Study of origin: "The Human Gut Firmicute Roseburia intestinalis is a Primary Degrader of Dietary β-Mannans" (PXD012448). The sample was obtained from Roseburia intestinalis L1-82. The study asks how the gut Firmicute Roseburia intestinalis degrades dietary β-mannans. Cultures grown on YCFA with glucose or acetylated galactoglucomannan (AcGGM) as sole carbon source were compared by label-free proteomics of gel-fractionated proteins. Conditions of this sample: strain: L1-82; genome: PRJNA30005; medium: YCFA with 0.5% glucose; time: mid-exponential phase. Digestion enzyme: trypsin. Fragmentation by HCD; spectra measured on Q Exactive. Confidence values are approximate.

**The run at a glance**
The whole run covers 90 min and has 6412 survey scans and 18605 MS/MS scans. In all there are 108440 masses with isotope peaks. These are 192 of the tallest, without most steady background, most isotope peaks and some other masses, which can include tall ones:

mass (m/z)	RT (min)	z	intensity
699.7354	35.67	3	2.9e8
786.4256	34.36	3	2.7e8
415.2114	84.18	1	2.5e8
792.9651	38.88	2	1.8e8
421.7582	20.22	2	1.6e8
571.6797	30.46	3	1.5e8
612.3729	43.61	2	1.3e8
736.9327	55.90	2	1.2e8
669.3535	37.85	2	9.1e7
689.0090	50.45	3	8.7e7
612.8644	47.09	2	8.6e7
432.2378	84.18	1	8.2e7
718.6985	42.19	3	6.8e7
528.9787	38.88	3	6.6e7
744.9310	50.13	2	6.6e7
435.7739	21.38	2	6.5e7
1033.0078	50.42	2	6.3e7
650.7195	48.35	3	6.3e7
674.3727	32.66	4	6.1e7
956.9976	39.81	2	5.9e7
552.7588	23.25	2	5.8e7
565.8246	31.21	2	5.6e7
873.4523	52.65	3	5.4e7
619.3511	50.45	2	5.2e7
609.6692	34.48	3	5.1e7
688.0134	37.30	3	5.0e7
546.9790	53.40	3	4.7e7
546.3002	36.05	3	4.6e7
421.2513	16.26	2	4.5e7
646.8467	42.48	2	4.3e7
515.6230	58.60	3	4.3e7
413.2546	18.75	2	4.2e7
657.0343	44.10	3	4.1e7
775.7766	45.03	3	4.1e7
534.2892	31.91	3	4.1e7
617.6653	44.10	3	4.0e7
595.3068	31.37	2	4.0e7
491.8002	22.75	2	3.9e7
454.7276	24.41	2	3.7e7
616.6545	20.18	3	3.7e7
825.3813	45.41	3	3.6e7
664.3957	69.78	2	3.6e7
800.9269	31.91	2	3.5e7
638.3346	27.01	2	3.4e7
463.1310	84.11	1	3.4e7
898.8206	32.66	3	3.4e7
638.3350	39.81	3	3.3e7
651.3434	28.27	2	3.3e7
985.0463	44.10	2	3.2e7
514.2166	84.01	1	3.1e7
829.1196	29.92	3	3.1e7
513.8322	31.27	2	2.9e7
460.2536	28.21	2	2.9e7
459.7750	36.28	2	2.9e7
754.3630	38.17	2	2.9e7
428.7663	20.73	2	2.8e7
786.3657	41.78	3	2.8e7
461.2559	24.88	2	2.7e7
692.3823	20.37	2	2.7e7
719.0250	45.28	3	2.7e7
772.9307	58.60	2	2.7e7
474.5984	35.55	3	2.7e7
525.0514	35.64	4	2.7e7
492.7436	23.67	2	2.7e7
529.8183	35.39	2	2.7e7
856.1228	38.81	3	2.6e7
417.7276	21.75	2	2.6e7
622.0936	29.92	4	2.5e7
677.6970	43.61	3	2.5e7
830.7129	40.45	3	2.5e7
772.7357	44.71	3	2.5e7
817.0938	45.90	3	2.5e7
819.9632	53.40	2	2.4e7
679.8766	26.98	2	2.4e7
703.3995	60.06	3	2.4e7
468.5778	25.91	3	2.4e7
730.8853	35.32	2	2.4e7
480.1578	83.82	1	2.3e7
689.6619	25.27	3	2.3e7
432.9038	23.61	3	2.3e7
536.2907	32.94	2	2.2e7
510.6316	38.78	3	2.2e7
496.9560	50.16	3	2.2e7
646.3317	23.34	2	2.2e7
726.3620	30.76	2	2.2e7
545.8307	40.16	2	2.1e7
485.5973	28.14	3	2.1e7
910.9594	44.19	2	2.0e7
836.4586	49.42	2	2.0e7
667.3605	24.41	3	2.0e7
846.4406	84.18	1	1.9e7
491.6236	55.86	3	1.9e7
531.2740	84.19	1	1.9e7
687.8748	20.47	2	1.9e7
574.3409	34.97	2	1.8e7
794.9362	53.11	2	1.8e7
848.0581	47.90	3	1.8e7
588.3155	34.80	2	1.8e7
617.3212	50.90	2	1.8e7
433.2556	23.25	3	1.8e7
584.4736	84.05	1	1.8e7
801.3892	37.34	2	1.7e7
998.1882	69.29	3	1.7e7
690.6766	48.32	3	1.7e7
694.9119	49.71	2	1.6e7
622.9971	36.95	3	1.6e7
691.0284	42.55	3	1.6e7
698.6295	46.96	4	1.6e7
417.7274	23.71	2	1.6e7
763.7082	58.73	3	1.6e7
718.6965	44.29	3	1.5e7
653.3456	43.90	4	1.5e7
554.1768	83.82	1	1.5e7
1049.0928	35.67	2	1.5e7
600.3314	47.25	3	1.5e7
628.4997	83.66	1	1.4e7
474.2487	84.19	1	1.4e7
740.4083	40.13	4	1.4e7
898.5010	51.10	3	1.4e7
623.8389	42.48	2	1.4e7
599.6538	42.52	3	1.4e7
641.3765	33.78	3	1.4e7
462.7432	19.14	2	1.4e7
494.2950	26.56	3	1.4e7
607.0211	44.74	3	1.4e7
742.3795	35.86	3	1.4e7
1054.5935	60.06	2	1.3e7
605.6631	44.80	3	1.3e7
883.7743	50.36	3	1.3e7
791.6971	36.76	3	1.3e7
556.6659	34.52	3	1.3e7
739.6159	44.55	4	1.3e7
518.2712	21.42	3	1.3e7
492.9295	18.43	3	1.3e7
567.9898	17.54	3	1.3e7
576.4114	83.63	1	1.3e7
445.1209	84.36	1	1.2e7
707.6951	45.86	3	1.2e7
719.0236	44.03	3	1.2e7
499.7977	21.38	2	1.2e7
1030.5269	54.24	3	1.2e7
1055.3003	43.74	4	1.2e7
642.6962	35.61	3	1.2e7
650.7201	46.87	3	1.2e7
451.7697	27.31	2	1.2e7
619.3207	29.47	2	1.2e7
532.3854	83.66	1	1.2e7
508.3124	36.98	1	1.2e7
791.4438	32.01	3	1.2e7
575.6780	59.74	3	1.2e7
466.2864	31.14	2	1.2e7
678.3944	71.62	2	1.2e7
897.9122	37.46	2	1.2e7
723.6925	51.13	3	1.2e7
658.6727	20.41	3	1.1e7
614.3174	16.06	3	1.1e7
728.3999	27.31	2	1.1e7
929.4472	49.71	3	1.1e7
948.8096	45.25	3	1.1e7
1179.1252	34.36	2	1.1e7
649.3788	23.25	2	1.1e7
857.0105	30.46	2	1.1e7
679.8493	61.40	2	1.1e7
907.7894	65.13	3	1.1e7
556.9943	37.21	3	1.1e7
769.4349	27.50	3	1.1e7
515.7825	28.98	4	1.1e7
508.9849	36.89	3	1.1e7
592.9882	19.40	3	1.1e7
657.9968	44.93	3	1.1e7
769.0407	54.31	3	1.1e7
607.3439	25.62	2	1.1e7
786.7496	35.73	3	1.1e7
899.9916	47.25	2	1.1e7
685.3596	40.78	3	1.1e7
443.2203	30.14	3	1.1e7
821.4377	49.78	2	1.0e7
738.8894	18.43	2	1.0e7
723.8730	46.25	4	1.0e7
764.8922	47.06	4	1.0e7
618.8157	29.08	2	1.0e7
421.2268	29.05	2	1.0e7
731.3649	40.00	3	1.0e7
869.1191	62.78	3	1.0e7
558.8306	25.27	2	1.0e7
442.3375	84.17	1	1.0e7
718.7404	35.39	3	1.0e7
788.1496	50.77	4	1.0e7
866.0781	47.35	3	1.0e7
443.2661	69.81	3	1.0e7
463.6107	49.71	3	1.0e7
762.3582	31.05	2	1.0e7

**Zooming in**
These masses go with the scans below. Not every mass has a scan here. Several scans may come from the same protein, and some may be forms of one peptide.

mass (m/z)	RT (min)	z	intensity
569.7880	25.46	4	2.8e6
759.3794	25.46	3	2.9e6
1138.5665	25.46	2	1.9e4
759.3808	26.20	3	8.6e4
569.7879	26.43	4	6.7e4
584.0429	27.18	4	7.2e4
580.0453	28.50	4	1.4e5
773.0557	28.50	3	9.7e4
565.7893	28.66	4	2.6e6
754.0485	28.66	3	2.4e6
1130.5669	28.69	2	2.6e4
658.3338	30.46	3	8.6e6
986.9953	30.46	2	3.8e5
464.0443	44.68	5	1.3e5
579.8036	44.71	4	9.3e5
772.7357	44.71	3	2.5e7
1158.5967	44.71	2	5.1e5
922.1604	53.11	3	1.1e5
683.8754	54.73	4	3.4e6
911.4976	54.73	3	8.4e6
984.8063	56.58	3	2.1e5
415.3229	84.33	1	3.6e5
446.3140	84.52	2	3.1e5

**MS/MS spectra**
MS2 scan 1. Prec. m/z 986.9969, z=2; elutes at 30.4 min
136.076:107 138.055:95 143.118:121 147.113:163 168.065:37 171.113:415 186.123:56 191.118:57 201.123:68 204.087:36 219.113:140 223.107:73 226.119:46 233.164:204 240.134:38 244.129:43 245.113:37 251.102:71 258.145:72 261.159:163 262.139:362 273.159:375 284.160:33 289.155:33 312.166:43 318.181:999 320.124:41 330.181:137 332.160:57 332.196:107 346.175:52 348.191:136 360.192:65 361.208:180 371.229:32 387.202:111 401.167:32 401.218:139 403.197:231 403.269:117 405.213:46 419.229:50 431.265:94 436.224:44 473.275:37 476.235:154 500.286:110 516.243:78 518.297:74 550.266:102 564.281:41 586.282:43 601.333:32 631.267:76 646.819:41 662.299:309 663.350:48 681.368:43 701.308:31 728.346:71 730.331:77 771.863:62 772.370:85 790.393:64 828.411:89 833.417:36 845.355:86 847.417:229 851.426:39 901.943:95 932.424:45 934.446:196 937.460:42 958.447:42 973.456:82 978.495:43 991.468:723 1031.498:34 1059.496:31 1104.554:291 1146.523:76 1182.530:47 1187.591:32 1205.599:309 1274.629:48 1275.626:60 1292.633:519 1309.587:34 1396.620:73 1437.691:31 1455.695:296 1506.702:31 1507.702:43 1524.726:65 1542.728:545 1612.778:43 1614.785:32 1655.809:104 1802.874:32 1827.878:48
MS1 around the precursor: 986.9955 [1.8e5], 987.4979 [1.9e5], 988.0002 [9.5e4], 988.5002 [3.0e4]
Proposed peptides:
  VAFLSYSTLGSGKGEDVDK (firm)
Assigned peaks: b3 (318.181); y10 (991.468); y15 (1542.728); y13 (1292.633); b2 (171.113); y2 (262.139); y6 (662.299); y12 (1205.599); y14 (1455.695); y11 (1104.554); y8 (847.417); int. FL-CO (233.164); y9 (934.446); y3 (361.208); int. FL (261.159); y1 (147.113); y4 (476.235); int. AF (219.113); int. FLS-H2O (330.181); int. FLS (348.191); a2 (143.118); a4 (403.269); b5-H2O (500.286); int. AFL (332.196); immonium Y (136.076); y16 (1655.809); y17 2+ (901.943); b4 (431.265); y16 2+ (828.411); y15 2+ isotope (772.370); y10-H2O (973.456); b5 (518.297); int. SY-CO (223.107); int. LGS (258.145); int. SY (251.102); y14 2+ (728.346); int. LS (201.123); y15-H2O (1524.726); y7 (790.393); y15 2+ (771.863); y13-H2O isotope (1275.626); int. AF-CO (191.118); int. GK (186.123); int. AFLS (419.229); b6-H2O (663.350); y13-H2O (1274.629); y2-H2O (244.129); b16 (1612.778); y18 2+ (937.460); y13 2+ (646.819); b8-H2O (851.426); int. LGS-H2O (240.134); y2-NH3 (245.113); y12-H2O (1187.591); y17 (1802.874); int. GEDV (401.167); y14-H2O (1437.691)

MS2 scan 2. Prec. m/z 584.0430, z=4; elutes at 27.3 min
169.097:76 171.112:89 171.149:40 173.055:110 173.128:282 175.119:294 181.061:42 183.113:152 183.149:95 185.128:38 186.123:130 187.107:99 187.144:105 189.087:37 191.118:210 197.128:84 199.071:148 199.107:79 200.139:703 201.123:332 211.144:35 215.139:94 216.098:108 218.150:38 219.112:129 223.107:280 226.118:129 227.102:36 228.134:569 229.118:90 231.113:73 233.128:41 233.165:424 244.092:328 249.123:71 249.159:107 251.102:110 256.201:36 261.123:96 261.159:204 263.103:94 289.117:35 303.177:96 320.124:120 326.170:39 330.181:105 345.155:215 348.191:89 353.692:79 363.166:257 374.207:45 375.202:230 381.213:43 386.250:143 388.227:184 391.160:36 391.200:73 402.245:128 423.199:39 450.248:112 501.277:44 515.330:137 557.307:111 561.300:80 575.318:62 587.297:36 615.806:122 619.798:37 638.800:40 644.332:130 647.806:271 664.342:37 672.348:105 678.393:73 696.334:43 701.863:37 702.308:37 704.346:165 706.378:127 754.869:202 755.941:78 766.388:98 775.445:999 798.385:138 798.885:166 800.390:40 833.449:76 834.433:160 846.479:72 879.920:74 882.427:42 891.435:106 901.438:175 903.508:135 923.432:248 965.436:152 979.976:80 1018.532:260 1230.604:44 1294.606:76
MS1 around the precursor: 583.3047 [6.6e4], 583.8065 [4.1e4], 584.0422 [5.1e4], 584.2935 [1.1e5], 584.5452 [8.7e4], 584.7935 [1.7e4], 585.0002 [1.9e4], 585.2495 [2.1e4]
Proposed peptides:
  (+57.02)-VAFLSYSTLGSGKGEDVDKM(+15.99)R (fair)
Assigned peaks: a2 (200.139); b2 (228.134); y1 (175.119); y12 2+ (647.806); y17 2+ (923.432); b3 (375.202); y14 2+ (754.869); y8-CH4SO (901.438); y15 2+ isotope (798.885); y13 2+ (704.346); y8 (965.436); y3-CH4SO (386.250); y15 2+ (798.385); y12-CH4SO 2+ (615.806); y3 (450.248); b5-H2O (557.307); y17-CH4SO 2+ (891.435); int. FLS-H2O (330.181); y13-CH4SO 2+ (672.348); y15-CH4SO 2+ (766.388); int. FLS (348.191); y18 2+ (979.976); y12 (1294.606); y16 2+ (879.920); b5 (575.318); y4-CH4SO (501.277); y12-CH4SO (1230.604); y12-H2O 2+ (638.800); y5 (664.342)

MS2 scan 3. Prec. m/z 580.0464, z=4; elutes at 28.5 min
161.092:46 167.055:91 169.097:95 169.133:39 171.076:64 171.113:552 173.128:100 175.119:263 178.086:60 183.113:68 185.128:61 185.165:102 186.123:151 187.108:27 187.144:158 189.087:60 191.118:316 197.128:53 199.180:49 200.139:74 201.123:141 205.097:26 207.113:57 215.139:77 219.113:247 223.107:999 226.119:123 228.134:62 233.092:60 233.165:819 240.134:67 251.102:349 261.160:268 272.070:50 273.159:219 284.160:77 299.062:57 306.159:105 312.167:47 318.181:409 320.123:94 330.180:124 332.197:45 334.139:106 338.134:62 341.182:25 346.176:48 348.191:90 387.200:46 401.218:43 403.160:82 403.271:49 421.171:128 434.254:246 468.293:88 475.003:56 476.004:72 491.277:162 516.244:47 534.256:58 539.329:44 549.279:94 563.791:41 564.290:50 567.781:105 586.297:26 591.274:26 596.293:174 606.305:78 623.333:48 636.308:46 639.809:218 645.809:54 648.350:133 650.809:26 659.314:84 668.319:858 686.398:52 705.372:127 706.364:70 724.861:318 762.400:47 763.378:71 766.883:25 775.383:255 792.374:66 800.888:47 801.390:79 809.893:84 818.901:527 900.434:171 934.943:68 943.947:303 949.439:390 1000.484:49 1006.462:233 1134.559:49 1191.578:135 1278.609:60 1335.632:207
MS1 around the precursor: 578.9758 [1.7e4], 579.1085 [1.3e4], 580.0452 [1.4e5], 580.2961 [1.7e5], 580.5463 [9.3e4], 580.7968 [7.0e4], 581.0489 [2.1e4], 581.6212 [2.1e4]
Compared with scan 1, this peptide measures about 344.18 Da heavier. Recurring here: scan 1's b2 and b3. Moved by the same mass, divided by the ion's charge: that scan's y7 to 1134.559 (y9 here), y8 to 1191.578 (y10 here), y9 to 1278.609 (y11 here), y10 to 1335.632 (y12 here), y13 2+ to 818.901 (y15 2+ here).
Proposed peptides:
  VAFLSYSTLGSGK(+57.02)GEDVDKMR (fair)
  VAFLSYSTLGSGKGE(+57.02)DVDKMR (speculative)
Assigned peaks (top candidate): int. SY-CO (223.107); y12 2+ (668.319); int. FL-CO (233.165); b2 (171.113); y15 2+ (818.901); b3 (318.181); y8 (949.439); int. SY (251.102); y13 2+ (724.861); int. AF-CO (191.118); y17 2+ (943.947); int. FL (261.160); y1 (175.119); y14 2+ (775.383); int. AF (219.113); y3 (434.254); y11 2+ (639.809); y12 (1335.632); y10 2+ (596.293); y16 2+ (900.434); int. TL-CO (187.144); int. LS (201.123); y10 (1191.578); y5 (648.350); int. FLS-H2O (330.180); y2 (306.159); y9 2+ (567.781); int. LS-CO (173.128); int. SYS-H2O (320.123); y4 (549.279); int. FLS (348.191); y15-H2O 2+ (809.893); y12-H2O 2+ (659.314); int. TL (215.139); y6 (763.378); y17-H2O 2+ (934.943); int. LS-H2O (183.113); int. ST-H2O (171.076); int. SYS (338.134); int. ST (189.087); int. SY-H2O (233.092); y11 (1278.609); int. TL-H2O (197.128); y9 (1134.559); y18 2+ (1000.484); int. GSGK(+57.02) (387.200); int. ST-CO (161.092); int. AFL (332.197)

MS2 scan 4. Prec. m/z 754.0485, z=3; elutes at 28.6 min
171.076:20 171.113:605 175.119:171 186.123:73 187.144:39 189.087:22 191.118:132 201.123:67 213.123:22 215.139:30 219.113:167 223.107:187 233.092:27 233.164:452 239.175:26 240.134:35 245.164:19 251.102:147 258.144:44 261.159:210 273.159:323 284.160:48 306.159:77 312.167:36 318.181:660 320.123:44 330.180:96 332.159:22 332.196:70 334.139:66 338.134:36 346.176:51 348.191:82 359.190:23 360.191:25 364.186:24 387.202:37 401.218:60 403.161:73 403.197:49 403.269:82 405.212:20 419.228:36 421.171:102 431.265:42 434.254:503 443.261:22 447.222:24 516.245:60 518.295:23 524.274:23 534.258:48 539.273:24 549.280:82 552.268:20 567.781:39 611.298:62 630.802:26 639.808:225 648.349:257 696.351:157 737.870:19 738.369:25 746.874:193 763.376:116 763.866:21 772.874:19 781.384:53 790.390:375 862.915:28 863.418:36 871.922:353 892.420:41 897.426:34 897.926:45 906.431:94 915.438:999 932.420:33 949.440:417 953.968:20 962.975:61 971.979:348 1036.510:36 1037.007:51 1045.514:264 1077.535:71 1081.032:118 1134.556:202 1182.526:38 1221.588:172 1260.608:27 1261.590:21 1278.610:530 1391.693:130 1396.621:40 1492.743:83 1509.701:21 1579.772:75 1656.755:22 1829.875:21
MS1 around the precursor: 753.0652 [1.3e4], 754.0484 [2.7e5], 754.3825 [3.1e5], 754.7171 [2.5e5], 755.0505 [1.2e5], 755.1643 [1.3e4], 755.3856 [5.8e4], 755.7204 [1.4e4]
Relative to scan 1, the neutral mass is about 287.14 Da heavier. The peaks in common include that scan's b2, b3, b4 and b5. Moved by the same mass: scan 1's y1 to 434.254 (y3 here), y2 to 549.280 (y4 here), y3 to 648.349 (y5 here), y4 to 763.376 (y6 here), y6 to 949.440 (y8 here).
Proposed peptides:
  VAFLSYSTLGSGKGEDVDKMR (firm)
Assigned peaks: y17 2+ (915.438); b3 (318.181); b2 (171.113); y12 (1278.610); y3 (434.254); int. FL-CO (233.164); y8 (949.440); y15 2+ (790.390); y16 2+ (871.922); y18 2+ (971.979); y19 2+ (1045.514); y5 (648.349); y12 2+ (639.808); int. FL (261.159); y10 (1134.556); y14 2+ (746.874); int. SY-CO (223.107); y11 (1221.588); y1 (175.119); int. AF (219.113); y13 2+ (696.351); int. SY (251.102); int. AF-CO (191.118); y13 (1391.693); y20 2+ (1081.032); y6 (763.376); int. FLS-H2O (330.180); y17-H2O 2+ (906.431); y14 (1492.743); a4 (403.269); y4 (549.280); int. FLS (348.191); y2 (306.159); y15 (1579.772); int. GK (186.123); y9 (1077.535); int. AFL (332.196); int. LS (201.123); y11 2+ (611.298); y18-H2O 2+ (962.975); y15-H2O 2+ (781.384); int. LSY-H2O (346.176); y19-NH3 2+ (1037.007); int. SYS-H2O (320.123); int. LGS (258.144); b4 (431.265); y7 (892.420); int. TL-CO (187.144); y10 2+ (567.781); int. SYS (338.134); int. AFLS (419.228); y16-H2O 2+ isotope (863.418); y19-H2O 2+ (1036.510); int. LGS-H2O (240.134); y8-NH3 (932.420); int. TL (215.139); y16-H2O 2+ (862.915); y12-H2O (1260.608); int. SY-H2O (233.092); y12-H2O 2+ (630.802); y14-H2O 2+ isotope (738.369); y9 2+ (539.273); int. LSY (364.186); int. STLG (359.190); b5 (518.295); int. ST (189.087); y12-NH3 (1261.590); y17 (1829.875); int. ST-H2O (171.076); y14-H2O 2+ (737.870)

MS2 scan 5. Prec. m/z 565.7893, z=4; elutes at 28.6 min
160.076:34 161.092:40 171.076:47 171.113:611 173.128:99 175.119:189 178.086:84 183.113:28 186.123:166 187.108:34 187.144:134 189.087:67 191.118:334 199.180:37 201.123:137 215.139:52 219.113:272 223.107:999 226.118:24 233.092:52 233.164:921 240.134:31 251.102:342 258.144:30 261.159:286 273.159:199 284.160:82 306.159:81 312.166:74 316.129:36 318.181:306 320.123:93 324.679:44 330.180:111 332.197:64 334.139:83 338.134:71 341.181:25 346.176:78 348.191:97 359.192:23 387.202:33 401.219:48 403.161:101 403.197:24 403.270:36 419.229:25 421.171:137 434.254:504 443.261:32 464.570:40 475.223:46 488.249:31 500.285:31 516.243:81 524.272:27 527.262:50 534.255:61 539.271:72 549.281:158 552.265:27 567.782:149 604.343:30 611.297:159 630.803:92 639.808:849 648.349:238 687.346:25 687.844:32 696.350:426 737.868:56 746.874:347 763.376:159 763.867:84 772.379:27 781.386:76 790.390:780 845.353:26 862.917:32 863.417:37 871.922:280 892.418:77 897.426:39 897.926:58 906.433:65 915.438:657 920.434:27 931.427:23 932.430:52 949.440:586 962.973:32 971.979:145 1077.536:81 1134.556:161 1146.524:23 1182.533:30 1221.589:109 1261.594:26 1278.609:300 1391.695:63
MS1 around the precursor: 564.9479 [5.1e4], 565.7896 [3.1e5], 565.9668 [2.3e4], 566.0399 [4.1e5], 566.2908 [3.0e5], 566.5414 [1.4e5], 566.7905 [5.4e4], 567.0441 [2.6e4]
The same neutral mass as scan 4, in a different charge state and at about the same time. Shared peaks include scan 4's y12 2+, y13, y13 2+, y14 2+, y15 2+, y16 2+, y17 2+ and y18 2+.
Proposed peptides:
  VAFLSYSTLGSGKGEDVDKMR (firm)
Assigned peaks: int. SY-CO (223.107); int. FL-CO (233.164); y12 2+ (639.808); y15 2+ (790.390); y17 2+ (915.438); b2 (171.113); y8 (949.440); y3 (434.254); y13 2+ (696.350); y14 2+ (746.874); int. SY (251.102); int. AF-CO (191.118); b3 (318.181); y12 (1278.609); int. FL (261.159); y16 2+ (871.922); int. AF (219.113); y5 (648.349); y1 (175.119); int. GK (186.123); y10 (1134.556); y6 (763.376); y11 2+ (611.297); y4 (549.281); y10 2+ (567.782); y18 2+ (971.979); int. LS (201.123); int. TL-CO (187.144); int. GSGK (330.180); y11 (1221.589); int. LS-CO (173.128); int. FLS (348.191); int. SYS-H2O (320.123); y12-H2O 2+ (630.803); y9 (1077.536); y2 (306.159); y7 (892.418); y15-H2O 2+ (781.386); y9 2+ (539.271); int. SYS (338.134); int. ST (189.087); y17-H2O 2+ (906.433); int. AFL (332.197); y13 (1391.695); y14-H2O 2+ (737.868); int. TL (215.139); int. SY-H2O (233.092); y15 3+ (527.262); int. ST-H2O (171.076); y8 2+ (475.223); y5 2+ (324.679); y13 3+ (464.570); int. ST-CO (161.092); y16-H2O 2+ isotope (863.417); y18-H2O 2+ (962.973); y13-H2O 2+ isotope (687.844); y16-H2O 2+ (862.917); b5-H2O (500.285); int. LGS-H2O (240.134); int. LGS (258.144); int. LS-H2O (183.113); int. AFLS (419.229); y13-H2O 2+ (687.346); y8-H2O (931.427); int. STLG (359.192)

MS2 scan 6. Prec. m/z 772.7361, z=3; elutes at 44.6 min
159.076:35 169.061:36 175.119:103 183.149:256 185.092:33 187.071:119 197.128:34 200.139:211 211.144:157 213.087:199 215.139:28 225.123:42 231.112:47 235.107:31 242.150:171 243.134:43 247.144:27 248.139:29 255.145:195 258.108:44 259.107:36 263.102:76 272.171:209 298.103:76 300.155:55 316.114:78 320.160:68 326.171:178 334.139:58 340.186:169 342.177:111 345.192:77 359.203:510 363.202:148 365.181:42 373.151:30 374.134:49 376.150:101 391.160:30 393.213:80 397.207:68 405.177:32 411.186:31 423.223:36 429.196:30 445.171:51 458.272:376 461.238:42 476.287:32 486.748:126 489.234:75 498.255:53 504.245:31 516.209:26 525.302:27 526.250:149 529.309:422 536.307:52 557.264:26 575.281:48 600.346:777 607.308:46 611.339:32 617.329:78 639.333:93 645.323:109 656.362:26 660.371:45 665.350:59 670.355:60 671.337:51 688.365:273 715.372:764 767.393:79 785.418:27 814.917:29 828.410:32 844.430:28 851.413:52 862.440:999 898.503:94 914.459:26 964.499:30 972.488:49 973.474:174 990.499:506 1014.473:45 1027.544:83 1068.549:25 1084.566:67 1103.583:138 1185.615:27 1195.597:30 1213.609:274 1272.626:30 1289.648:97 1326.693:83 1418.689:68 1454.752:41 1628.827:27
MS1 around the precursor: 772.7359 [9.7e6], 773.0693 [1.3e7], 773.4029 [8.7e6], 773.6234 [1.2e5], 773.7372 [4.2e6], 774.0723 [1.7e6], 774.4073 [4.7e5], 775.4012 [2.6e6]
Proposed peptides:
  AKYPDLPIEGELQFDAAVSPR (firm)
Assigned peaks: y8 (862.440); y6 (600.346); y7 (715.372); y3 (359.203); y9 (990.499); y5 (529.309); y4 (458.272); b11 (1213.609); b6 (688.365); int. LP-CO (183.149); b2 (200.139); y2 (272.171); int. PD (213.087); y2-NH3 (255.145); int. PDL (326.171); y9-NH3 (973.474); int. LQ (242.150); int. PIE (340.186); int. LP (211.144); int. PIEGE (526.250); b3 (363.202); y10 (1103.583); y9-H2O 2+ (486.748); int. EG (187.071); y3-NH3 (342.177); y12 2+ (645.323); y1 (175.119); int. YPD (376.150); y12 (1289.648); b8 (898.503); int. PIEGEL (639.333); b9 (1027.544); b12 (1326.693); b7 2+ (393.213); int. EGE (316.114); b3-H2O (345.192); int. FD (263.102); int. EGE-H2O (298.103); int. YPDL (489.234); int. PIEG (397.207); y13 (1418.689); b10 (1084.566); b6-H2O (670.355); int. PDLPIE (665.350); int. FDA (334.139); int. IEG (300.155); int. PDLPI (536.307); b6-NH3 (671.337); y9-H2O (972.488); b5 (575.281); b11 2+ (607.308); a6 (660.371); int. DAA (258.108); int. IE (243.134); int. IE-H2O (225.123); b13 (1454.752); int. EG-H2O (169.061); int. PDLP (423.223); int. EG-CO (159.076); int. SP (185.092); int. FDAA (405.177); int. FD-CO (235.107); int. KYPD (504.245); int. IEGE (429.196); y12-NH3 (1272.626); b11-H2O (1195.597); int. QFD (391.160); y15 2+ (814.917); int. IE-CO (215.139); y8-H2O (844.430); a11 (1185.615); b7 (785.418); y15 (1628.827)

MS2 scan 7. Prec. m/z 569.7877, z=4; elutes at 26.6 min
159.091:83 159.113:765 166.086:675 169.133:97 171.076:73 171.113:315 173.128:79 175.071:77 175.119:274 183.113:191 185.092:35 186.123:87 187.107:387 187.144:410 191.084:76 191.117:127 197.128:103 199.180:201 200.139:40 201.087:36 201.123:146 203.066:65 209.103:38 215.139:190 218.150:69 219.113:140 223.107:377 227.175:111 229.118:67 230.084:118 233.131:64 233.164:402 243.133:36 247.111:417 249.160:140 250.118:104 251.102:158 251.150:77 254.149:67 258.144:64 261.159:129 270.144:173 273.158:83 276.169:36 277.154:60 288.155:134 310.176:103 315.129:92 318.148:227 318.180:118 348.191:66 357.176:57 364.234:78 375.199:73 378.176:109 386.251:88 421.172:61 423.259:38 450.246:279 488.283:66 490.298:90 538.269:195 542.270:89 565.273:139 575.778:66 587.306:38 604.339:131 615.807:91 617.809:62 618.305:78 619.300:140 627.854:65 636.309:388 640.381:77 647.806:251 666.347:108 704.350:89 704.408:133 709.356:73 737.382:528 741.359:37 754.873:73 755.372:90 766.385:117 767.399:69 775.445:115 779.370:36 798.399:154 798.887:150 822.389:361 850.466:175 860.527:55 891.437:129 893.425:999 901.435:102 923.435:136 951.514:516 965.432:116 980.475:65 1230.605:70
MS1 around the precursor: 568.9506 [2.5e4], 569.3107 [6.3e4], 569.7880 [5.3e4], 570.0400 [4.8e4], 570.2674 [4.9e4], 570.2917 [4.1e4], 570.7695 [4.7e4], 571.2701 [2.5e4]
Relative to scan 5, this peptide measures about 15.99 Da heavier. The peaks in common include that scan's b2, b3 and y1. Shifted by that mass, divided by the ion's charge: that scan's y3 to 450.246, y4 to 565.273, y6 to 779.370, y8 to 965.432, y10 2+ to 575.778.
Proposed peptides:
  VAFLSYSTLGSGKGEDVDKM(+15.99)R (firm)
Assigned peaks: b2 (171.113); y3 (450.246); y1 (175.119); y12 2+ (647.806); y9-H2O 2+ (538.269); y11 2+ (619.300); y4 (565.273); y17 2+ (923.435); y17-CH4SO 2+ (891.437); b3 (318.180); y8 (965.432); y8-CH4SO (901.435); y12-CH4SO 2+ (615.807); y14 2+ isotope (755.372); y13 2+ (704.350); y3-CH4SO (386.251); y14 2+ (754.873); y12-CH4SO (1230.605); y10 2+ (575.778); y6 (779.370)

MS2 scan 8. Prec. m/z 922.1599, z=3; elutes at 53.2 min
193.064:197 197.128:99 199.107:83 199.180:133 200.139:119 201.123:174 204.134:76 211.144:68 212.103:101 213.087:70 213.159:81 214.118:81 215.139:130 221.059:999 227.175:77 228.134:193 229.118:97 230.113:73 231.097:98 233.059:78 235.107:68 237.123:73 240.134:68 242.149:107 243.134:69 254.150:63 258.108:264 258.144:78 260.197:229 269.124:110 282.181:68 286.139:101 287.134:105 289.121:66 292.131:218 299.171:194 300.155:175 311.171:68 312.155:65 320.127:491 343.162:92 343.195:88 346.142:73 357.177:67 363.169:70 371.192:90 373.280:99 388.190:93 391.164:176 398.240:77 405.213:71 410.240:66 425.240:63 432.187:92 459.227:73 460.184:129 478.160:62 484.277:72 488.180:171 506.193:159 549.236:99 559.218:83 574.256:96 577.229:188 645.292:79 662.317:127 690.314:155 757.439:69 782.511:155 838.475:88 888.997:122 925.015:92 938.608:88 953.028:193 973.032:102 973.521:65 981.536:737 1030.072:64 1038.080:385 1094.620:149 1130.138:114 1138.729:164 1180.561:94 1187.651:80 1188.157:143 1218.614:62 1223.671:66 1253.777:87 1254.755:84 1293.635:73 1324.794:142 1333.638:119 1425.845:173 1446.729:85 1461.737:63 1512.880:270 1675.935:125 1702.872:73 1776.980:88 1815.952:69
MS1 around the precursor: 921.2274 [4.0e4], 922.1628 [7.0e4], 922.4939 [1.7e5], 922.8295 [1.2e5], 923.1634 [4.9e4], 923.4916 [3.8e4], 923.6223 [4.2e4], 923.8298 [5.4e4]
Proposed peptides:
  M(+31.99)GVADALLGGATYSTADTVRPALQLIK (good)
Assigned peaks: b2 (221.059); y19 2+ (981.536); b3 (320.127); y20 2+ (1038.080); y14 (1512.880); int. ADA (258.108); y2 (260.197); a3 (292.131); a2 (193.064); int. LGGA (299.171); int. GVA (228.134); y18 2+ (953.028); b6 (577.229); b4 (391.164); int. DAL (300.155); int. TV (201.123); y13 (1425.845); b5-H2O (488.180); y10 (1138.729); b5 (506.193); y7 (782.511); b7 (690.314); y21 2+ (1094.620); y23 2+ isotope (1188.157); y12 (1324.794); int. LL-CO (199.180); a7 (662.317); y15 (1675.935); y16 2+ (888.997); y22 2+ (1130.138); int. LQ (242.149); int. GGAT (287.134); int. GAT-H2O (212.103); int. VAD (286.139); y3 (373.280); a6 (549.236); int. GVAD (343.162); int. ADAL (371.192); y8 (938.608); y15 2+ (838.475); y16 (1776.980); b6-H2O (559.218); y23 2+ (1187.651); int. LL (227.175); int. GAT (230.113); a4 (363.169); int. PAL (282.181); int. VADA (357.177); int. PALQ (410.240)

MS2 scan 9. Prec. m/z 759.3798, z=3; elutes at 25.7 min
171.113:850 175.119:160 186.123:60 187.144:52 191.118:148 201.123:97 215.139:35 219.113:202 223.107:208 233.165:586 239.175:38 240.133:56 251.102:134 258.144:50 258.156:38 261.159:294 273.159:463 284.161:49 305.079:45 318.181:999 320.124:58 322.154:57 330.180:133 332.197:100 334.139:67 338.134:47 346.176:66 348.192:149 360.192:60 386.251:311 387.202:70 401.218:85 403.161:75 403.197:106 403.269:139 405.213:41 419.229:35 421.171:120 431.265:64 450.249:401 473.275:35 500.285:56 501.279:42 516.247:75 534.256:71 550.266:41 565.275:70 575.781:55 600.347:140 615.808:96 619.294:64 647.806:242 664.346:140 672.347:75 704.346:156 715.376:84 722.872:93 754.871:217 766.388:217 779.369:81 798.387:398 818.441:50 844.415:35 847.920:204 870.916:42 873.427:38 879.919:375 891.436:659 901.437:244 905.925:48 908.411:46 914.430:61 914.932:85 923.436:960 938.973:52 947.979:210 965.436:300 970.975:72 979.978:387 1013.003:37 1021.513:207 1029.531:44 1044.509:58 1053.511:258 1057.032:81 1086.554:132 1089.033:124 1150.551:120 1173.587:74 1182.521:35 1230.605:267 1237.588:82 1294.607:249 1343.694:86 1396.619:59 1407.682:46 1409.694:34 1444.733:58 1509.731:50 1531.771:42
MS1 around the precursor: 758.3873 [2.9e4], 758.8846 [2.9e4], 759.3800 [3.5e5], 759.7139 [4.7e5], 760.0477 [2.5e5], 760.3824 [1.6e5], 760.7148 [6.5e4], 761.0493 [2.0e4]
Same neutral mass as scan 7, in a different charge state. Shared peaks include that scan's y6, y8, y10 2+, y11 2+, y12 2+, y13 2+, y14 2+ and y17 2+.
Proposed peptides:
  VAFLSYSTLGSGKGEDVDKM(+15.99)R (firm)
Assigned peaks: b3 (318.181); y17 2+ (923.436); b2 (171.113); y17-CH4SO 2+ (891.436); int. FL-CO (233.165); y3 (450.249); y15 2+ (798.387); y18 2+ (979.978); y16 2+ (879.919); y3-CH4SO (386.251); y8 (965.436); int. FL (261.159); y12-CH4SO (1230.605); y19 2+ (1053.511); y12 (1294.607); y8-CH4SO (901.437); y12 2+ (647.806); y14 2+ (754.871); y15-CH4SO 2+ (766.388); y18-CH4SO 2+ (947.979); int. SY-CO (223.107); y19-CH4SO 2+ (1021.513); b17-NH3 2+ (847.920); int. AF (219.113); y1 (175.119); y13 2+ (704.346); int. FLS (348.192); int. AF-CO (191.118); y5-CH4SO (600.347); y5 (664.346); a4 (403.269); int. SY (251.102); int. FLS-H2O (330.180); y10-CH4SO (1086.554); y20 2+ (1089.033); y10 (1150.551); int. AFL (332.197); int. LS (201.123); y12-CH4SO 2+ (615.808); y14-CH4SO 2+ (722.872); y13-CH4SO (1343.694); y17-H2O 2+ isotope (914.932); y6-CH4SO (715.376); y11 (1237.588); y20-CH4SO 2+ (1057.032); y6 (779.369); y13-CH4SO 2+ (672.347); y11-CH4SO (1173.587); y18-H2O 2+ (970.975); y4 (565.275); y11 2+ (619.294); b4 (431.265); y17-H2O 2+ (914.430); int. GK (186.123); int. SYS-H2O (320.124); y19-H2O 2+ (1044.509); y14-CH4SO (1444.733); y2 (322.154); int. LGS-H2O (240.133); b5-H2O (500.285); y10 2+ (575.781); int. TL-CO (187.144); int. LGS (258.144); int. SYS (338.134); y7 (908.411); y13 (1407.682); y9-CH4SO (1029.531); y15-CH4SO (1531.771); y4-CH4SO (501.279); y16-H2O 2+ (870.916); y2-CH4SO (258.156); int. TL (215.139); y7-CH4SO (844.415); int. AFLS (419.229)

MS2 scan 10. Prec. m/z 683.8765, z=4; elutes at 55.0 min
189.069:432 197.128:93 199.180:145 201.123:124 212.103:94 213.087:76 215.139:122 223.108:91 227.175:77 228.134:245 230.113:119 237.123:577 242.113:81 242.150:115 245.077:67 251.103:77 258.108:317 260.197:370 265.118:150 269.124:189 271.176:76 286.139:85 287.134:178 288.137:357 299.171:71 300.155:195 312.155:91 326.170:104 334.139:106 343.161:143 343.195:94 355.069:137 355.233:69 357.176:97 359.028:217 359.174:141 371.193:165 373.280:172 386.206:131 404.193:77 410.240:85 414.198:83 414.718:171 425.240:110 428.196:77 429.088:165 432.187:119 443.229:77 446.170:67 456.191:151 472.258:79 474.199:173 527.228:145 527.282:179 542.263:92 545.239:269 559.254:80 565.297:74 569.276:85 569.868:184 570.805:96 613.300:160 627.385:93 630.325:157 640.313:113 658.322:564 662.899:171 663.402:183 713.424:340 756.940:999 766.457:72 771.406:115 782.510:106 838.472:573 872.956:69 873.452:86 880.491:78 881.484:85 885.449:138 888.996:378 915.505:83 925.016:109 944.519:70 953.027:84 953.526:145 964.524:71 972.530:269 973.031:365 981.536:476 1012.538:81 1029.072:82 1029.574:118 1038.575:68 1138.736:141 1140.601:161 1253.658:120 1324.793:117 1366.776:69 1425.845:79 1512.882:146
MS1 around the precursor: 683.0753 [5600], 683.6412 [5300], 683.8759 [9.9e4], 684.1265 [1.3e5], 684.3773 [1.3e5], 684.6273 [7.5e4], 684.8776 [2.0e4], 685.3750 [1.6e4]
Relative to scan 8, the neutral mass is about 31.98 Da lighter. The peaks in common include that scan's y10, y12, y13, y14, y15 2+, y16 2+, y18 2+ and y19 2+. Moved by the same mass: that scan's b4 to 359.174, b5 to 474.199, b6 to 545.239, b7 to 658.322.
Proposed peptides:
  MGVADALLGGATYSTADTVRPALQLIK (firm)
Assigned peaks: y14 2+ (756.940); int. TY-CO (237.123); y15 2+ (838.472); b7 (658.322); y19 2+ (981.536); b2 (189.069); y16 2+ (888.996); y2 (260.197); y19-NH3 2+ (973.031); b3 (288.137); y13 2+ (713.424); int. ADA (258.108); b6 (545.239); y19-H2O 2+ (972.530); int. GVA (228.134); int. DAL (300.155); y10 2+ (569.868); y12 2+ isotope (663.402); int. GGAT (287.134); b5 (474.199); y3 (373.280); y12 2+ (662.899); int. ADAL (371.193); a7 (630.325); b5-H2O (456.191); int. TY (265.118); y14 (1512.882); int. LL-CO (199.180); b6-H2O (527.228); y18 2+ isotope (953.526); int. GVAD (343.161); b4 (359.174); y10 (1138.736); b10 (885.449); int. TV (201.123); int. GAT (230.113); y20-NH3 2+ (1029.574); y12 (1324.793); int. LQ (242.150); b8 (771.406); b7-H2O (640.313); y7 (782.510); int. VADA (357.176); int. GAT-H2O (212.103); y11 2+ (627.385); int. YS-CO (223.108); int. PALQ (410.240); int. VAD (286.139); y18 2+ (953.027); y17-H2O 2+ (915.505); y20-H2O 2+ (1029.072); y13 (1425.845); y16-NH3 2+ (880.491); int. LL (227.175); int. YS (251.103); int. LGGA (299.171); y18-NH3 2+ (944.519); int. LQL (355.233)

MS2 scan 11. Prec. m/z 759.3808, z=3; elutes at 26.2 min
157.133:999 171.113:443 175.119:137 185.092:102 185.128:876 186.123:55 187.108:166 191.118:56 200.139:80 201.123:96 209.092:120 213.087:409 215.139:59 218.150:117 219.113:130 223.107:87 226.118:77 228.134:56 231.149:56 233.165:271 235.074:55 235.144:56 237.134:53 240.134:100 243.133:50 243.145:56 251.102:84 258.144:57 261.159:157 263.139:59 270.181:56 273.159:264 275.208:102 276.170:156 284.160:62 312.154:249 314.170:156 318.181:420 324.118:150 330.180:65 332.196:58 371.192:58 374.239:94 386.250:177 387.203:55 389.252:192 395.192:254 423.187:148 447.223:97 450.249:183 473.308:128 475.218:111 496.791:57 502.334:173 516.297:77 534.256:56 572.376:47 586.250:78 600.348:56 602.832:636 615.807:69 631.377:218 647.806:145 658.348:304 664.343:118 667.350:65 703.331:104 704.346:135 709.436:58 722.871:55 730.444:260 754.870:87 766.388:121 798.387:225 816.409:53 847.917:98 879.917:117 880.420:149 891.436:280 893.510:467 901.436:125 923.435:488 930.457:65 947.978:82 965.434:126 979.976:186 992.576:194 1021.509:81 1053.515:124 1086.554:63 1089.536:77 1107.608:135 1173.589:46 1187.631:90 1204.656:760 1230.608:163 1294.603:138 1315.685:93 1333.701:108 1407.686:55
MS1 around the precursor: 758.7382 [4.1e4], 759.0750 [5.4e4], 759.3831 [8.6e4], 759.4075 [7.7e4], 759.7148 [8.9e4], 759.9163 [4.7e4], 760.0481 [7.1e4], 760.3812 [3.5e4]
Same neutral mass as scan 7, in a different charge state and at about the same time. Shared peaks include that scan's b3, y1, y3, y8, y12 2+, y13 2+, y14 2+ and y17 2+.
Proposed peptides:
  VAFLSYSTLGSGKGEDVDKM(+15.99)R (firm)
Assigned peaks: y17 2+ (923.435); b2 (171.113); b3 (318.181); y17-CH4SO 2+ (891.436); y15 2+ (798.387); y18 2+ (979.976); y3 (450.249); y3-CH4SO (386.250); y12-CH4SO (1230.608); y16 2+ isotope (880.420); y12 2+ (647.806); y12 (1294.603); y1 (175.119); y13 2+ (704.346); y8 (965.434); y8-CH4SO (901.436); y19 2+ (1053.515); y15-CH4SO 2+ (766.388); y5 (664.343); y16 2+ (879.917); int. LGS-H2O (240.134); b17-NH3 2+ (847.917); y14 2+ (754.870); y18-CH4SO 2+ (947.978); y19-CH4SO 2+ (1021.509); y12-CH4SO 2+ (615.807); y10-CH4SO (1086.554); int. AFL (332.196); int. LGS (258.144); y5-CH4SO (600.348); int. GKG (243.145); y13 (1407.686); y14-CH4SO 2+ (722.871); y11-CH4SO (1173.589)

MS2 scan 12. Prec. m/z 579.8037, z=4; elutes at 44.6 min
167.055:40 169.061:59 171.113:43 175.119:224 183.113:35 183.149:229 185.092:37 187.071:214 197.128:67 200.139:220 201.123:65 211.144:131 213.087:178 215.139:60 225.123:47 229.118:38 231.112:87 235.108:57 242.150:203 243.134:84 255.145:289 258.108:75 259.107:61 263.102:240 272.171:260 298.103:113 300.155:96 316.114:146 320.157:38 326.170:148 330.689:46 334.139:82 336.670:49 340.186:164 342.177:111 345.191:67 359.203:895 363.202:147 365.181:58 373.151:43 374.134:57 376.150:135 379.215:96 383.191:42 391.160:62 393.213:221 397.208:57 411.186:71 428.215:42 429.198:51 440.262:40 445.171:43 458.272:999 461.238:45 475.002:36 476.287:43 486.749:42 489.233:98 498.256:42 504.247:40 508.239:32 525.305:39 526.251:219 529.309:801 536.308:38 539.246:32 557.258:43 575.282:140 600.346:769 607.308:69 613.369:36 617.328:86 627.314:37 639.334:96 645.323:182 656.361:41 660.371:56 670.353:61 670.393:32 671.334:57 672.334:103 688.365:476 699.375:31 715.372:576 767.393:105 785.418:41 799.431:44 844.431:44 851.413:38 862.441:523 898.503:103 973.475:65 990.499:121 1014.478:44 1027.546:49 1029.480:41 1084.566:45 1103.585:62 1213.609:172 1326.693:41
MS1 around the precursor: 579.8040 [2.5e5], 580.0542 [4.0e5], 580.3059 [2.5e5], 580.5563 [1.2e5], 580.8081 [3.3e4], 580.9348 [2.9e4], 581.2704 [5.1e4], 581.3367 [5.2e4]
Same neutral mass as scan 6, at another charge and at about the same time. Recurring here: scan 6's y4, y5, y6, y7, y8, y9, y10 and y12 2+.
Proposed peptides:
  AKYPDLPIEGELQFDAAVSPR (firm)
Assigned peaks: y4 (458.272); y3 (359.203); y5 (529.309); y6 (600.346); y7 (715.372); y8 (862.441); b6 (688.365); y2-NH3 (255.145); y2 (272.171); int. FD (263.102); int. LP-CO (183.149); y1 (175.119); b7 2+ (393.213); b2 (200.139); int. PIEGE (526.251); int. EG (187.071); int. LQ (242.150); y12 2+ (645.323); int. PD (213.087); b11 (1213.609); int. PIE (340.186); int. PDL (326.170); b3 (363.202); int. EGE (316.114); b5 (575.282); int. YPD (376.150); int. LP (211.144); y9 (990.499); int. EGE-H2O (298.103); y3-NH3 (342.177); b8 (898.503); int. YPDL (489.233); int. PIEGEL (639.334); int. IEG (300.155); int. IE (243.134); int. FDA (334.139); int. DAA (258.108); b11 2+ (607.308); b3-H2O (345.191); int. DL-CO (201.123); y9-NH3 (973.475); y10 (1103.585); int. QFD (391.160); b6-H2O (670.353); int. IE-CO (215.139); int. EG-H2O (169.061); int. FD-CO (235.108); int. PIEG (397.208); b6-NH3 (671.334); a6 (660.371); int. IEGE (429.198); b9 (1027.546); int. IE-H2O (225.123); b10 (1084.566); y8-H2O (844.431); int. AV (171.113); y9-H2O 2+ (486.749); int. GELQ (428.215); b7 (785.418); b12 (1326.693); int. KYPD (504.247); y4-H2O (440.262); int. PDLPI (536.308); int. DL (229.118); int. SP (185.092); b2-NH3 (183.113)

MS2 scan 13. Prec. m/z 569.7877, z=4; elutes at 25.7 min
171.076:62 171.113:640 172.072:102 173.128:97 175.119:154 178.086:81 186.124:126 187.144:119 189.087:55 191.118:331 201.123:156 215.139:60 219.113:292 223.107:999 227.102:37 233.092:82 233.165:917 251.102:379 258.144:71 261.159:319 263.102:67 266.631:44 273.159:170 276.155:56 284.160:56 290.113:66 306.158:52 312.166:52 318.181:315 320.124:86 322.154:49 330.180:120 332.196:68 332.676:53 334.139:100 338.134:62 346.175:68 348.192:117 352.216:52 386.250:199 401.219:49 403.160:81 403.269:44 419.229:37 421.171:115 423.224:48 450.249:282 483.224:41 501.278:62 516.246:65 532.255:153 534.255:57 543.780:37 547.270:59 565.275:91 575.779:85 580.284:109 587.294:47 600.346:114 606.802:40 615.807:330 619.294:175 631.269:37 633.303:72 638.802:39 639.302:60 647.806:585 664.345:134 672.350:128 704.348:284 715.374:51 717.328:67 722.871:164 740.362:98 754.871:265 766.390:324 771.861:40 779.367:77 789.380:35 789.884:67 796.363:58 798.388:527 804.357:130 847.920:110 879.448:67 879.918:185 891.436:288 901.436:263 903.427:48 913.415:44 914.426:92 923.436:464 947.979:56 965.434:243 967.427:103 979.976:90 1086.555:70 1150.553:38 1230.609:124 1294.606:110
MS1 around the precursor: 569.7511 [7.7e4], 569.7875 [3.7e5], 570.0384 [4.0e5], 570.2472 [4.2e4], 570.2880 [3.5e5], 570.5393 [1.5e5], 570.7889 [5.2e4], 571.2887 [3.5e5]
Same precursor as scan 7. Shared peaks include scan 7's y6, y8, y10 2+, y11 2+, y12 2+, y13 2+, y14 2+ and y17 2+.
Proposed peptides:
  VAFLSYSTLGSGKGEDVDKM(+15.99)R (firm)
Assigned peaks: b2 (171.113); y12 2+ (647.806); y15 2+ (798.388); y17 2+ (923.436); y12-CH4SO 2+ (615.807); y15-CH4SO 2+ (766.390); b3 (318.181); y17-CH4SO 2+ (891.436); y13 2+ (704.348); y3 (450.249); y14 2+ (754.871); y8-CH4SO (901.436); y8 (965.434); y3-CH4SO (386.250); y16 2+ (879.918); y11 2+ (619.294); y14-CH4SO 2+ (722.871); y1 (175.119); y5 (664.345); y13-CH4SO 2+ (672.350); y12-CH4SO (1230.609); int. GSGK (330.180); int. FLS (348.192); y5-CH4SO (600.346); y12 (1294.606); b17-NH3 2+ (847.920); y17-H2O 2+ (914.426); y4 (565.275); y18 2+ (979.976); int. SYS-H2O (320.124); y10 2+ (575.779); y6 (779.367); int. LGS (258.144); y10-CH4SO (1086.555); int. AFL (332.196); y15-H2O 2+ isotope (789.884); y4-CH4SO (501.278); int. SYS (338.134); y12-H2O 2+ isotope (639.302); y9 2+ (547.270); y18-CH4SO 2+ (947.979); y5 2+ (332.676); y6-CH4SO (715.374); y2 (322.154); y11-CH4SO 2+ (587.294); y8 2+ (483.224); y12-H2O 2+ (638.802); y10 (1150.553); y10-CH4SO 2+ (543.780); int. AFLS (419.229); y15-H2O 2+ (789.380)

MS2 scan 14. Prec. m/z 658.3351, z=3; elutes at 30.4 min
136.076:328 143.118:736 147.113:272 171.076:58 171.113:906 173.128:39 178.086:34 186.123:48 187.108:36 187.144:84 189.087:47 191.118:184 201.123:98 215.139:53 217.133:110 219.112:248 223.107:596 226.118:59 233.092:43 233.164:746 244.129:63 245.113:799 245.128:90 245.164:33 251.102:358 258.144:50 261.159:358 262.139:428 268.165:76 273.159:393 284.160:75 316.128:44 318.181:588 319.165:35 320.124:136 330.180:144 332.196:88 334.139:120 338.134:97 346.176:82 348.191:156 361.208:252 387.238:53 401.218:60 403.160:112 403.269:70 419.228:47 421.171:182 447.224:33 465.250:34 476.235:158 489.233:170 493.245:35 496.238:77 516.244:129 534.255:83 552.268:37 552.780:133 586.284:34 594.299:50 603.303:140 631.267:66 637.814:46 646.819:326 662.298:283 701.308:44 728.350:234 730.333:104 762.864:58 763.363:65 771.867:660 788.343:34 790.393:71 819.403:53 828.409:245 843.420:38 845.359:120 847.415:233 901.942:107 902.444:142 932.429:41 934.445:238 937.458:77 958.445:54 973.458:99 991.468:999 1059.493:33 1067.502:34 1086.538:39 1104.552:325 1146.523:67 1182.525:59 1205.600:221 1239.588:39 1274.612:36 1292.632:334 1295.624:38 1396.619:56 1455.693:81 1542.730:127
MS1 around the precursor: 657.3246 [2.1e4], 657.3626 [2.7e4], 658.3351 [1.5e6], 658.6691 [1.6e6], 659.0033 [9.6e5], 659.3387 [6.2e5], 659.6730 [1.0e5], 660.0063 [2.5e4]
The same neutral mass as scan 1, at another charge and at about the same time. Recurring here: that scan's y13 2+, y14, y14 2+, y15, y15 2+, y16 2+, y17 2+ and y18 2+.
Proposed peptides:
  VAFLSYSTLGSGKGEDVDK (firm)
Assigned peaks: y10 (991.468); b2 (171.113); y2-NH3 (245.113); int. FL-CO (233.164); a2 (143.118); y15 2+ (771.867); int. SY-CO (223.107); b3 (318.181); y2 (262.139); int. FL (261.159); int. SY (251.102); y13 (1292.632); immonium Y (136.076); y13 2+ (646.819); y11 (1104.552); y6 (662.298); y1 (147.113); y3 (361.208); int. AF (219.112); y16 2+ (828.409); y9 (934.445); y14 2+ (728.350); y8 (847.415); y12 (1205.600); int. AF-CO (191.118); y4 (476.235); int. FLS (348.191); int. FLS-H2O (330.180); y17 2+ isotope (902.444); y12 2+ (603.303); int. SYS-H2O (320.124); y11 2+ (552.780); y15 (1542.730); y17 2+ (901.942); y10-H2O (973.458); int. LS (201.123); int. SYS (338.134); int. AFL (332.196); int. TL-CO (187.144); y14 (1455.693); y18 2+ (937.458); y10 2+ (496.238); y7 (790.393); y15-H2O 2+ isotope (763.363); y2-H2O (244.129); int. ST-H2O (171.076); y15-H2O 2+ (762.864); y16-H2O 2+ (819.403); int. TL (215.139); y12-H2O 2+ (594.299); int. LGS (258.144); int. GK (186.123); int. ST (189.087); int. AFLS (419.228); y13-H2O 2+ (637.814); int. SY-H2O (233.092); y11-H2O (1086.538); int. LS-CO (173.128); y13-H2O (1274.612)

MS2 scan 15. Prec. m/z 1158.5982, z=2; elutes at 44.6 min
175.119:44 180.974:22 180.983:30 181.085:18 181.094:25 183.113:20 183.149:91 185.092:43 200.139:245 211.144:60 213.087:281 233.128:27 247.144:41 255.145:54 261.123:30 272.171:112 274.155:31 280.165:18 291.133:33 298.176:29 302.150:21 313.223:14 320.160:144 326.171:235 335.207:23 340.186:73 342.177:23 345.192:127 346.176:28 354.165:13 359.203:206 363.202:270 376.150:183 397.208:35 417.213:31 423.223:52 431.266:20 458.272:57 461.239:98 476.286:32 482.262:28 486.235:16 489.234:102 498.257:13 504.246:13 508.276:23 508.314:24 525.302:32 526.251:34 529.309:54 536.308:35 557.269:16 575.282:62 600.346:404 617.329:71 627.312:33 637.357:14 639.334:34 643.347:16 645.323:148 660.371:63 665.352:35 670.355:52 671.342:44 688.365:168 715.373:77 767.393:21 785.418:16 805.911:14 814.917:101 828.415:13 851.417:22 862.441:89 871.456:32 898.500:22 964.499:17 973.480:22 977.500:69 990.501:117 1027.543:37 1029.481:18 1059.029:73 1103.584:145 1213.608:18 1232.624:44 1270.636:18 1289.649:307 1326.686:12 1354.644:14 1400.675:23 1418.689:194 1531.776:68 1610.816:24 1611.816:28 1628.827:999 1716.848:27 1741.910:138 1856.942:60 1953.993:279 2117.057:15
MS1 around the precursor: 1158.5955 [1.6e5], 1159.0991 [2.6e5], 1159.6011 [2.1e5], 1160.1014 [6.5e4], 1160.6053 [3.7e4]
The same neutral mass as scan 12, at another charge and at about the same time. Recurring here: scan 12's y4, y5, y6, y7, y8, y9, y10 and y12 2+.
Proposed peptides:
  AKYPDLPIEGELQFDAAVSPR (firm)
Assigned peaks: y15 (1628.827); y6 (600.346); y12 (1289.649); int. PD (213.087); y18 (1953.993); b3 (363.202); b2 (200.139); int. PDL (326.171); y3 (359.203); y13 (1418.689); int. YPD (376.150); b6 (688.365); y12 2+ (645.323); y10 (1103.584); y16 (1741.910); b3-H2O (345.192); y9 (990.501); y2 (272.171); int. YPDL (489.234); y15 2+ (814.917); int. LP-CO (183.149); y8 (862.441); y7 (715.373); int. PIE (340.186); y19 2+ (1059.029); y18 2+ (977.500); y14 (1531.776); a6 (660.371); b5 (575.282); int. LP (211.144); y17 (1856.942); y4 (458.272); y5 (529.309); y2-NH3 (255.145); int. PDLP (423.223); b6-H2O (670.355); y1 (175.119); y11 (1232.624); b6-NH3 (671.342); int. SP (185.092); b9 (1027.543); int. PDLPI (536.308); int. PDLPIE (665.352); int. PIEG (397.208); int. PIEGEL (639.334); int. PIEGE (526.251); y16 2+ (871.456); int. YP (261.123); y15-H2O isotope (1611.816); b3-NH3 (346.176); int. YP-CO (233.128); b15 (1716.848); y15-H2O (1610.816); a3 (335.207); y13-H2O (1400.675); y3-NH3 (342.177); b8 (898.500); y9-NH3 (973.480); b2-NH3 (183.113); b11 (1213.608); b5-H2O (557.269); b7 (785.418); y19 (2117.057); y15-H2O 2+ (805.911); int. KYPD (504.246); b12 (1326.686)

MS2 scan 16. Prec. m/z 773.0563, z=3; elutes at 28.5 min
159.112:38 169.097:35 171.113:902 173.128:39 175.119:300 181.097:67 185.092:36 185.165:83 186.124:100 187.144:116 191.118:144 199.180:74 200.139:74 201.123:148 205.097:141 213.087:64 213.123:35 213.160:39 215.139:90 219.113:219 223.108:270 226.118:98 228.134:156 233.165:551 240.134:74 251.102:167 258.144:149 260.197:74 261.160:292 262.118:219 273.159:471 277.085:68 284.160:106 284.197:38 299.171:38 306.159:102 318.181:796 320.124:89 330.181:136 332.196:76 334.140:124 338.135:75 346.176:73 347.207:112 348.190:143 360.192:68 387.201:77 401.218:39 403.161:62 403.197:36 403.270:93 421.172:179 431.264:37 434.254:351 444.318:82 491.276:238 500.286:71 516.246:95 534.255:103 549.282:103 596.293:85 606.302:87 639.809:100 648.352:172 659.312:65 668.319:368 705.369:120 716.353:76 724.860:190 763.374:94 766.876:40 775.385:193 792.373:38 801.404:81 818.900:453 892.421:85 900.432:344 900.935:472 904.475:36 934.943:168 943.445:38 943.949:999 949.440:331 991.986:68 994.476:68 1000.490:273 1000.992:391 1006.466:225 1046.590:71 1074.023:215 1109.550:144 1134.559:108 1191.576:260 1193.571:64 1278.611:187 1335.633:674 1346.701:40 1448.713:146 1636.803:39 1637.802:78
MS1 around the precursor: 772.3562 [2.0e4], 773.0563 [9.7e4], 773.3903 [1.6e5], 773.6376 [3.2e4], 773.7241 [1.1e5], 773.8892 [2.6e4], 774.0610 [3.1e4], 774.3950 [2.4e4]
Against scan 5, this peptide measures about 57.02 Da heavier. Recurring here: scan 5's y1, y2, y3, y4, y5, y6, y7 and y8. Shifted by that mass, divided by the ion's charge: that scan's y9 to 1134.559, y10 to 1191.576, y10 2+ to 596.293, y11 to 1278.611, y11 2+ to 639.809.
Proposed peptides:
  VAFLSYSTLGSGK(+57.02)GEDVDKMR (fair)
  VAFLSYSTLGSGKGE(+57.02)DVDKMR (speculative)
Assigned peaks (top candidate): y17 2+ (943.949); b2 (171.113); b3 (318.181); y12 (1335.633); int. FL-CO (233.165); y16 2+ isotope (900.935); y15 2+ (818.900); y18 2+ isotope (1000.992); y12 2+ (668.319); y3 (434.254); y16 2+ (900.432); y8 (949.440); y1 (175.119); int. FL (261.160); y18 2+ (1000.490); int. SY-CO (223.108); y10 (1191.576); int. AF (219.113); y19 2+ (1074.023); y14 2+ (775.385); y13 2+ (724.860); y11 (1278.611); y5 (648.352); y17-H2O 2+ (934.943); int. SY (251.102); int. LGS (258.144); int. LS (201.123); y13 (1448.713); y20 2+ (1109.550); int. AF-CO (191.118); int. FLS (348.190); int. FLS-H2O (330.181); int. TL-CO (187.144); y9 (1134.559); y4 (549.282); y2 (306.159); y11 2+ (639.809); y6 (763.374); a4 (403.270); int. TL (215.139); int. SYS-H2O (320.124); y7 (892.421); y10 2+ (596.293); int. GSGK(+57.02) (387.201); y13-NH3 2+ (716.353); int. AFL (332.196); int. SYS (338.135); int. LGS-H2O (240.134); b5-H2O (500.286); y18-NH3 2+ (991.986); y12-H2O 2+ (659.312); y14-NH3 2+ (766.876); int. LS-CO (173.128); y15 (1636.803); b4 (431.264)

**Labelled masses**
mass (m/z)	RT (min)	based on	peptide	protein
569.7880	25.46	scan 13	VAFLSYSTLGSGKGEDVDKM(+15.99)R	pta
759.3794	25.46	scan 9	VAFLSYSTLGSGKGEDVDKM(+15.99)R	pta
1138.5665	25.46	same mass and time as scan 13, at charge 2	VAFLSYSTLGSGKGEDVDKM(+15.99)R	pta
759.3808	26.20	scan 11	VAFLSYSTLGSGKGEDVDKM(+15.99)R	pta
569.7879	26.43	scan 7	VAFLSYSTLGSGKGEDVDKM(+15.99)R	pta
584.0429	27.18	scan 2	(+57.02)-VAFLSYSTLGSGKGEDVDKM(+15.99)R (uncertain)	pta, if the peptide is right
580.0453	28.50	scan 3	VAFLSYSTLGSGK(+57.02)GEDVDKMR (site uncertain)	pta
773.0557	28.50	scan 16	VAFLSYSTLGSGK(+57.02)GEDVDKMR (uncertain)	pta, if the peptide is right
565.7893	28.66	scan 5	VAFLSYSTLGSGKGEDVDKMR	pta
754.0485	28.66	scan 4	VAFLSYSTLGSGKGEDVDKMR	pta
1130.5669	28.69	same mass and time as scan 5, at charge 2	VAFLSYSTLGSGKGEDVDKMR	pta
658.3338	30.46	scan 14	VAFLSYSTLGSGKGEDVDK	pta
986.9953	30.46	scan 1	VAFLSYSTLGSGKGEDVDK	pta
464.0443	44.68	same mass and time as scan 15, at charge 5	AKYPDLPIEGELQFDAAVSPR	pta
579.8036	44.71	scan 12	AKYPDLPIEGELQFDAAVSPR	pta
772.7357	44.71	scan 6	AKYPDLPIEGELQFDAAVSPR	pta
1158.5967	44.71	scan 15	AKYPDLPIEGELQFDAAVSPR	pta
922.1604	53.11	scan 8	M(+31.99)GVADALLGGATYSTADTVRPALQLIK	pta
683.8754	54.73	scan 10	MGVADALLGGATYSTADTVRPALQLIK	pta
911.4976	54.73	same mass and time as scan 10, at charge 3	MGVADALLGGATYSTADTVRPALQLIK	pta
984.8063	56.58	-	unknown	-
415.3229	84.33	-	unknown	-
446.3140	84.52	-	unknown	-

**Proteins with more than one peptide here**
- Scans 1, 3, 4, 5, 6, 7, 8, 9, 10, 11, 12, 13, 14 and 15: 4 peptides of Phosphate acetyltransferase (pta, C7GFE6). These scans cover residues 134-160, 222-242 and 250-270 of its 346 residues. Scans 2 and 16 may belong here too.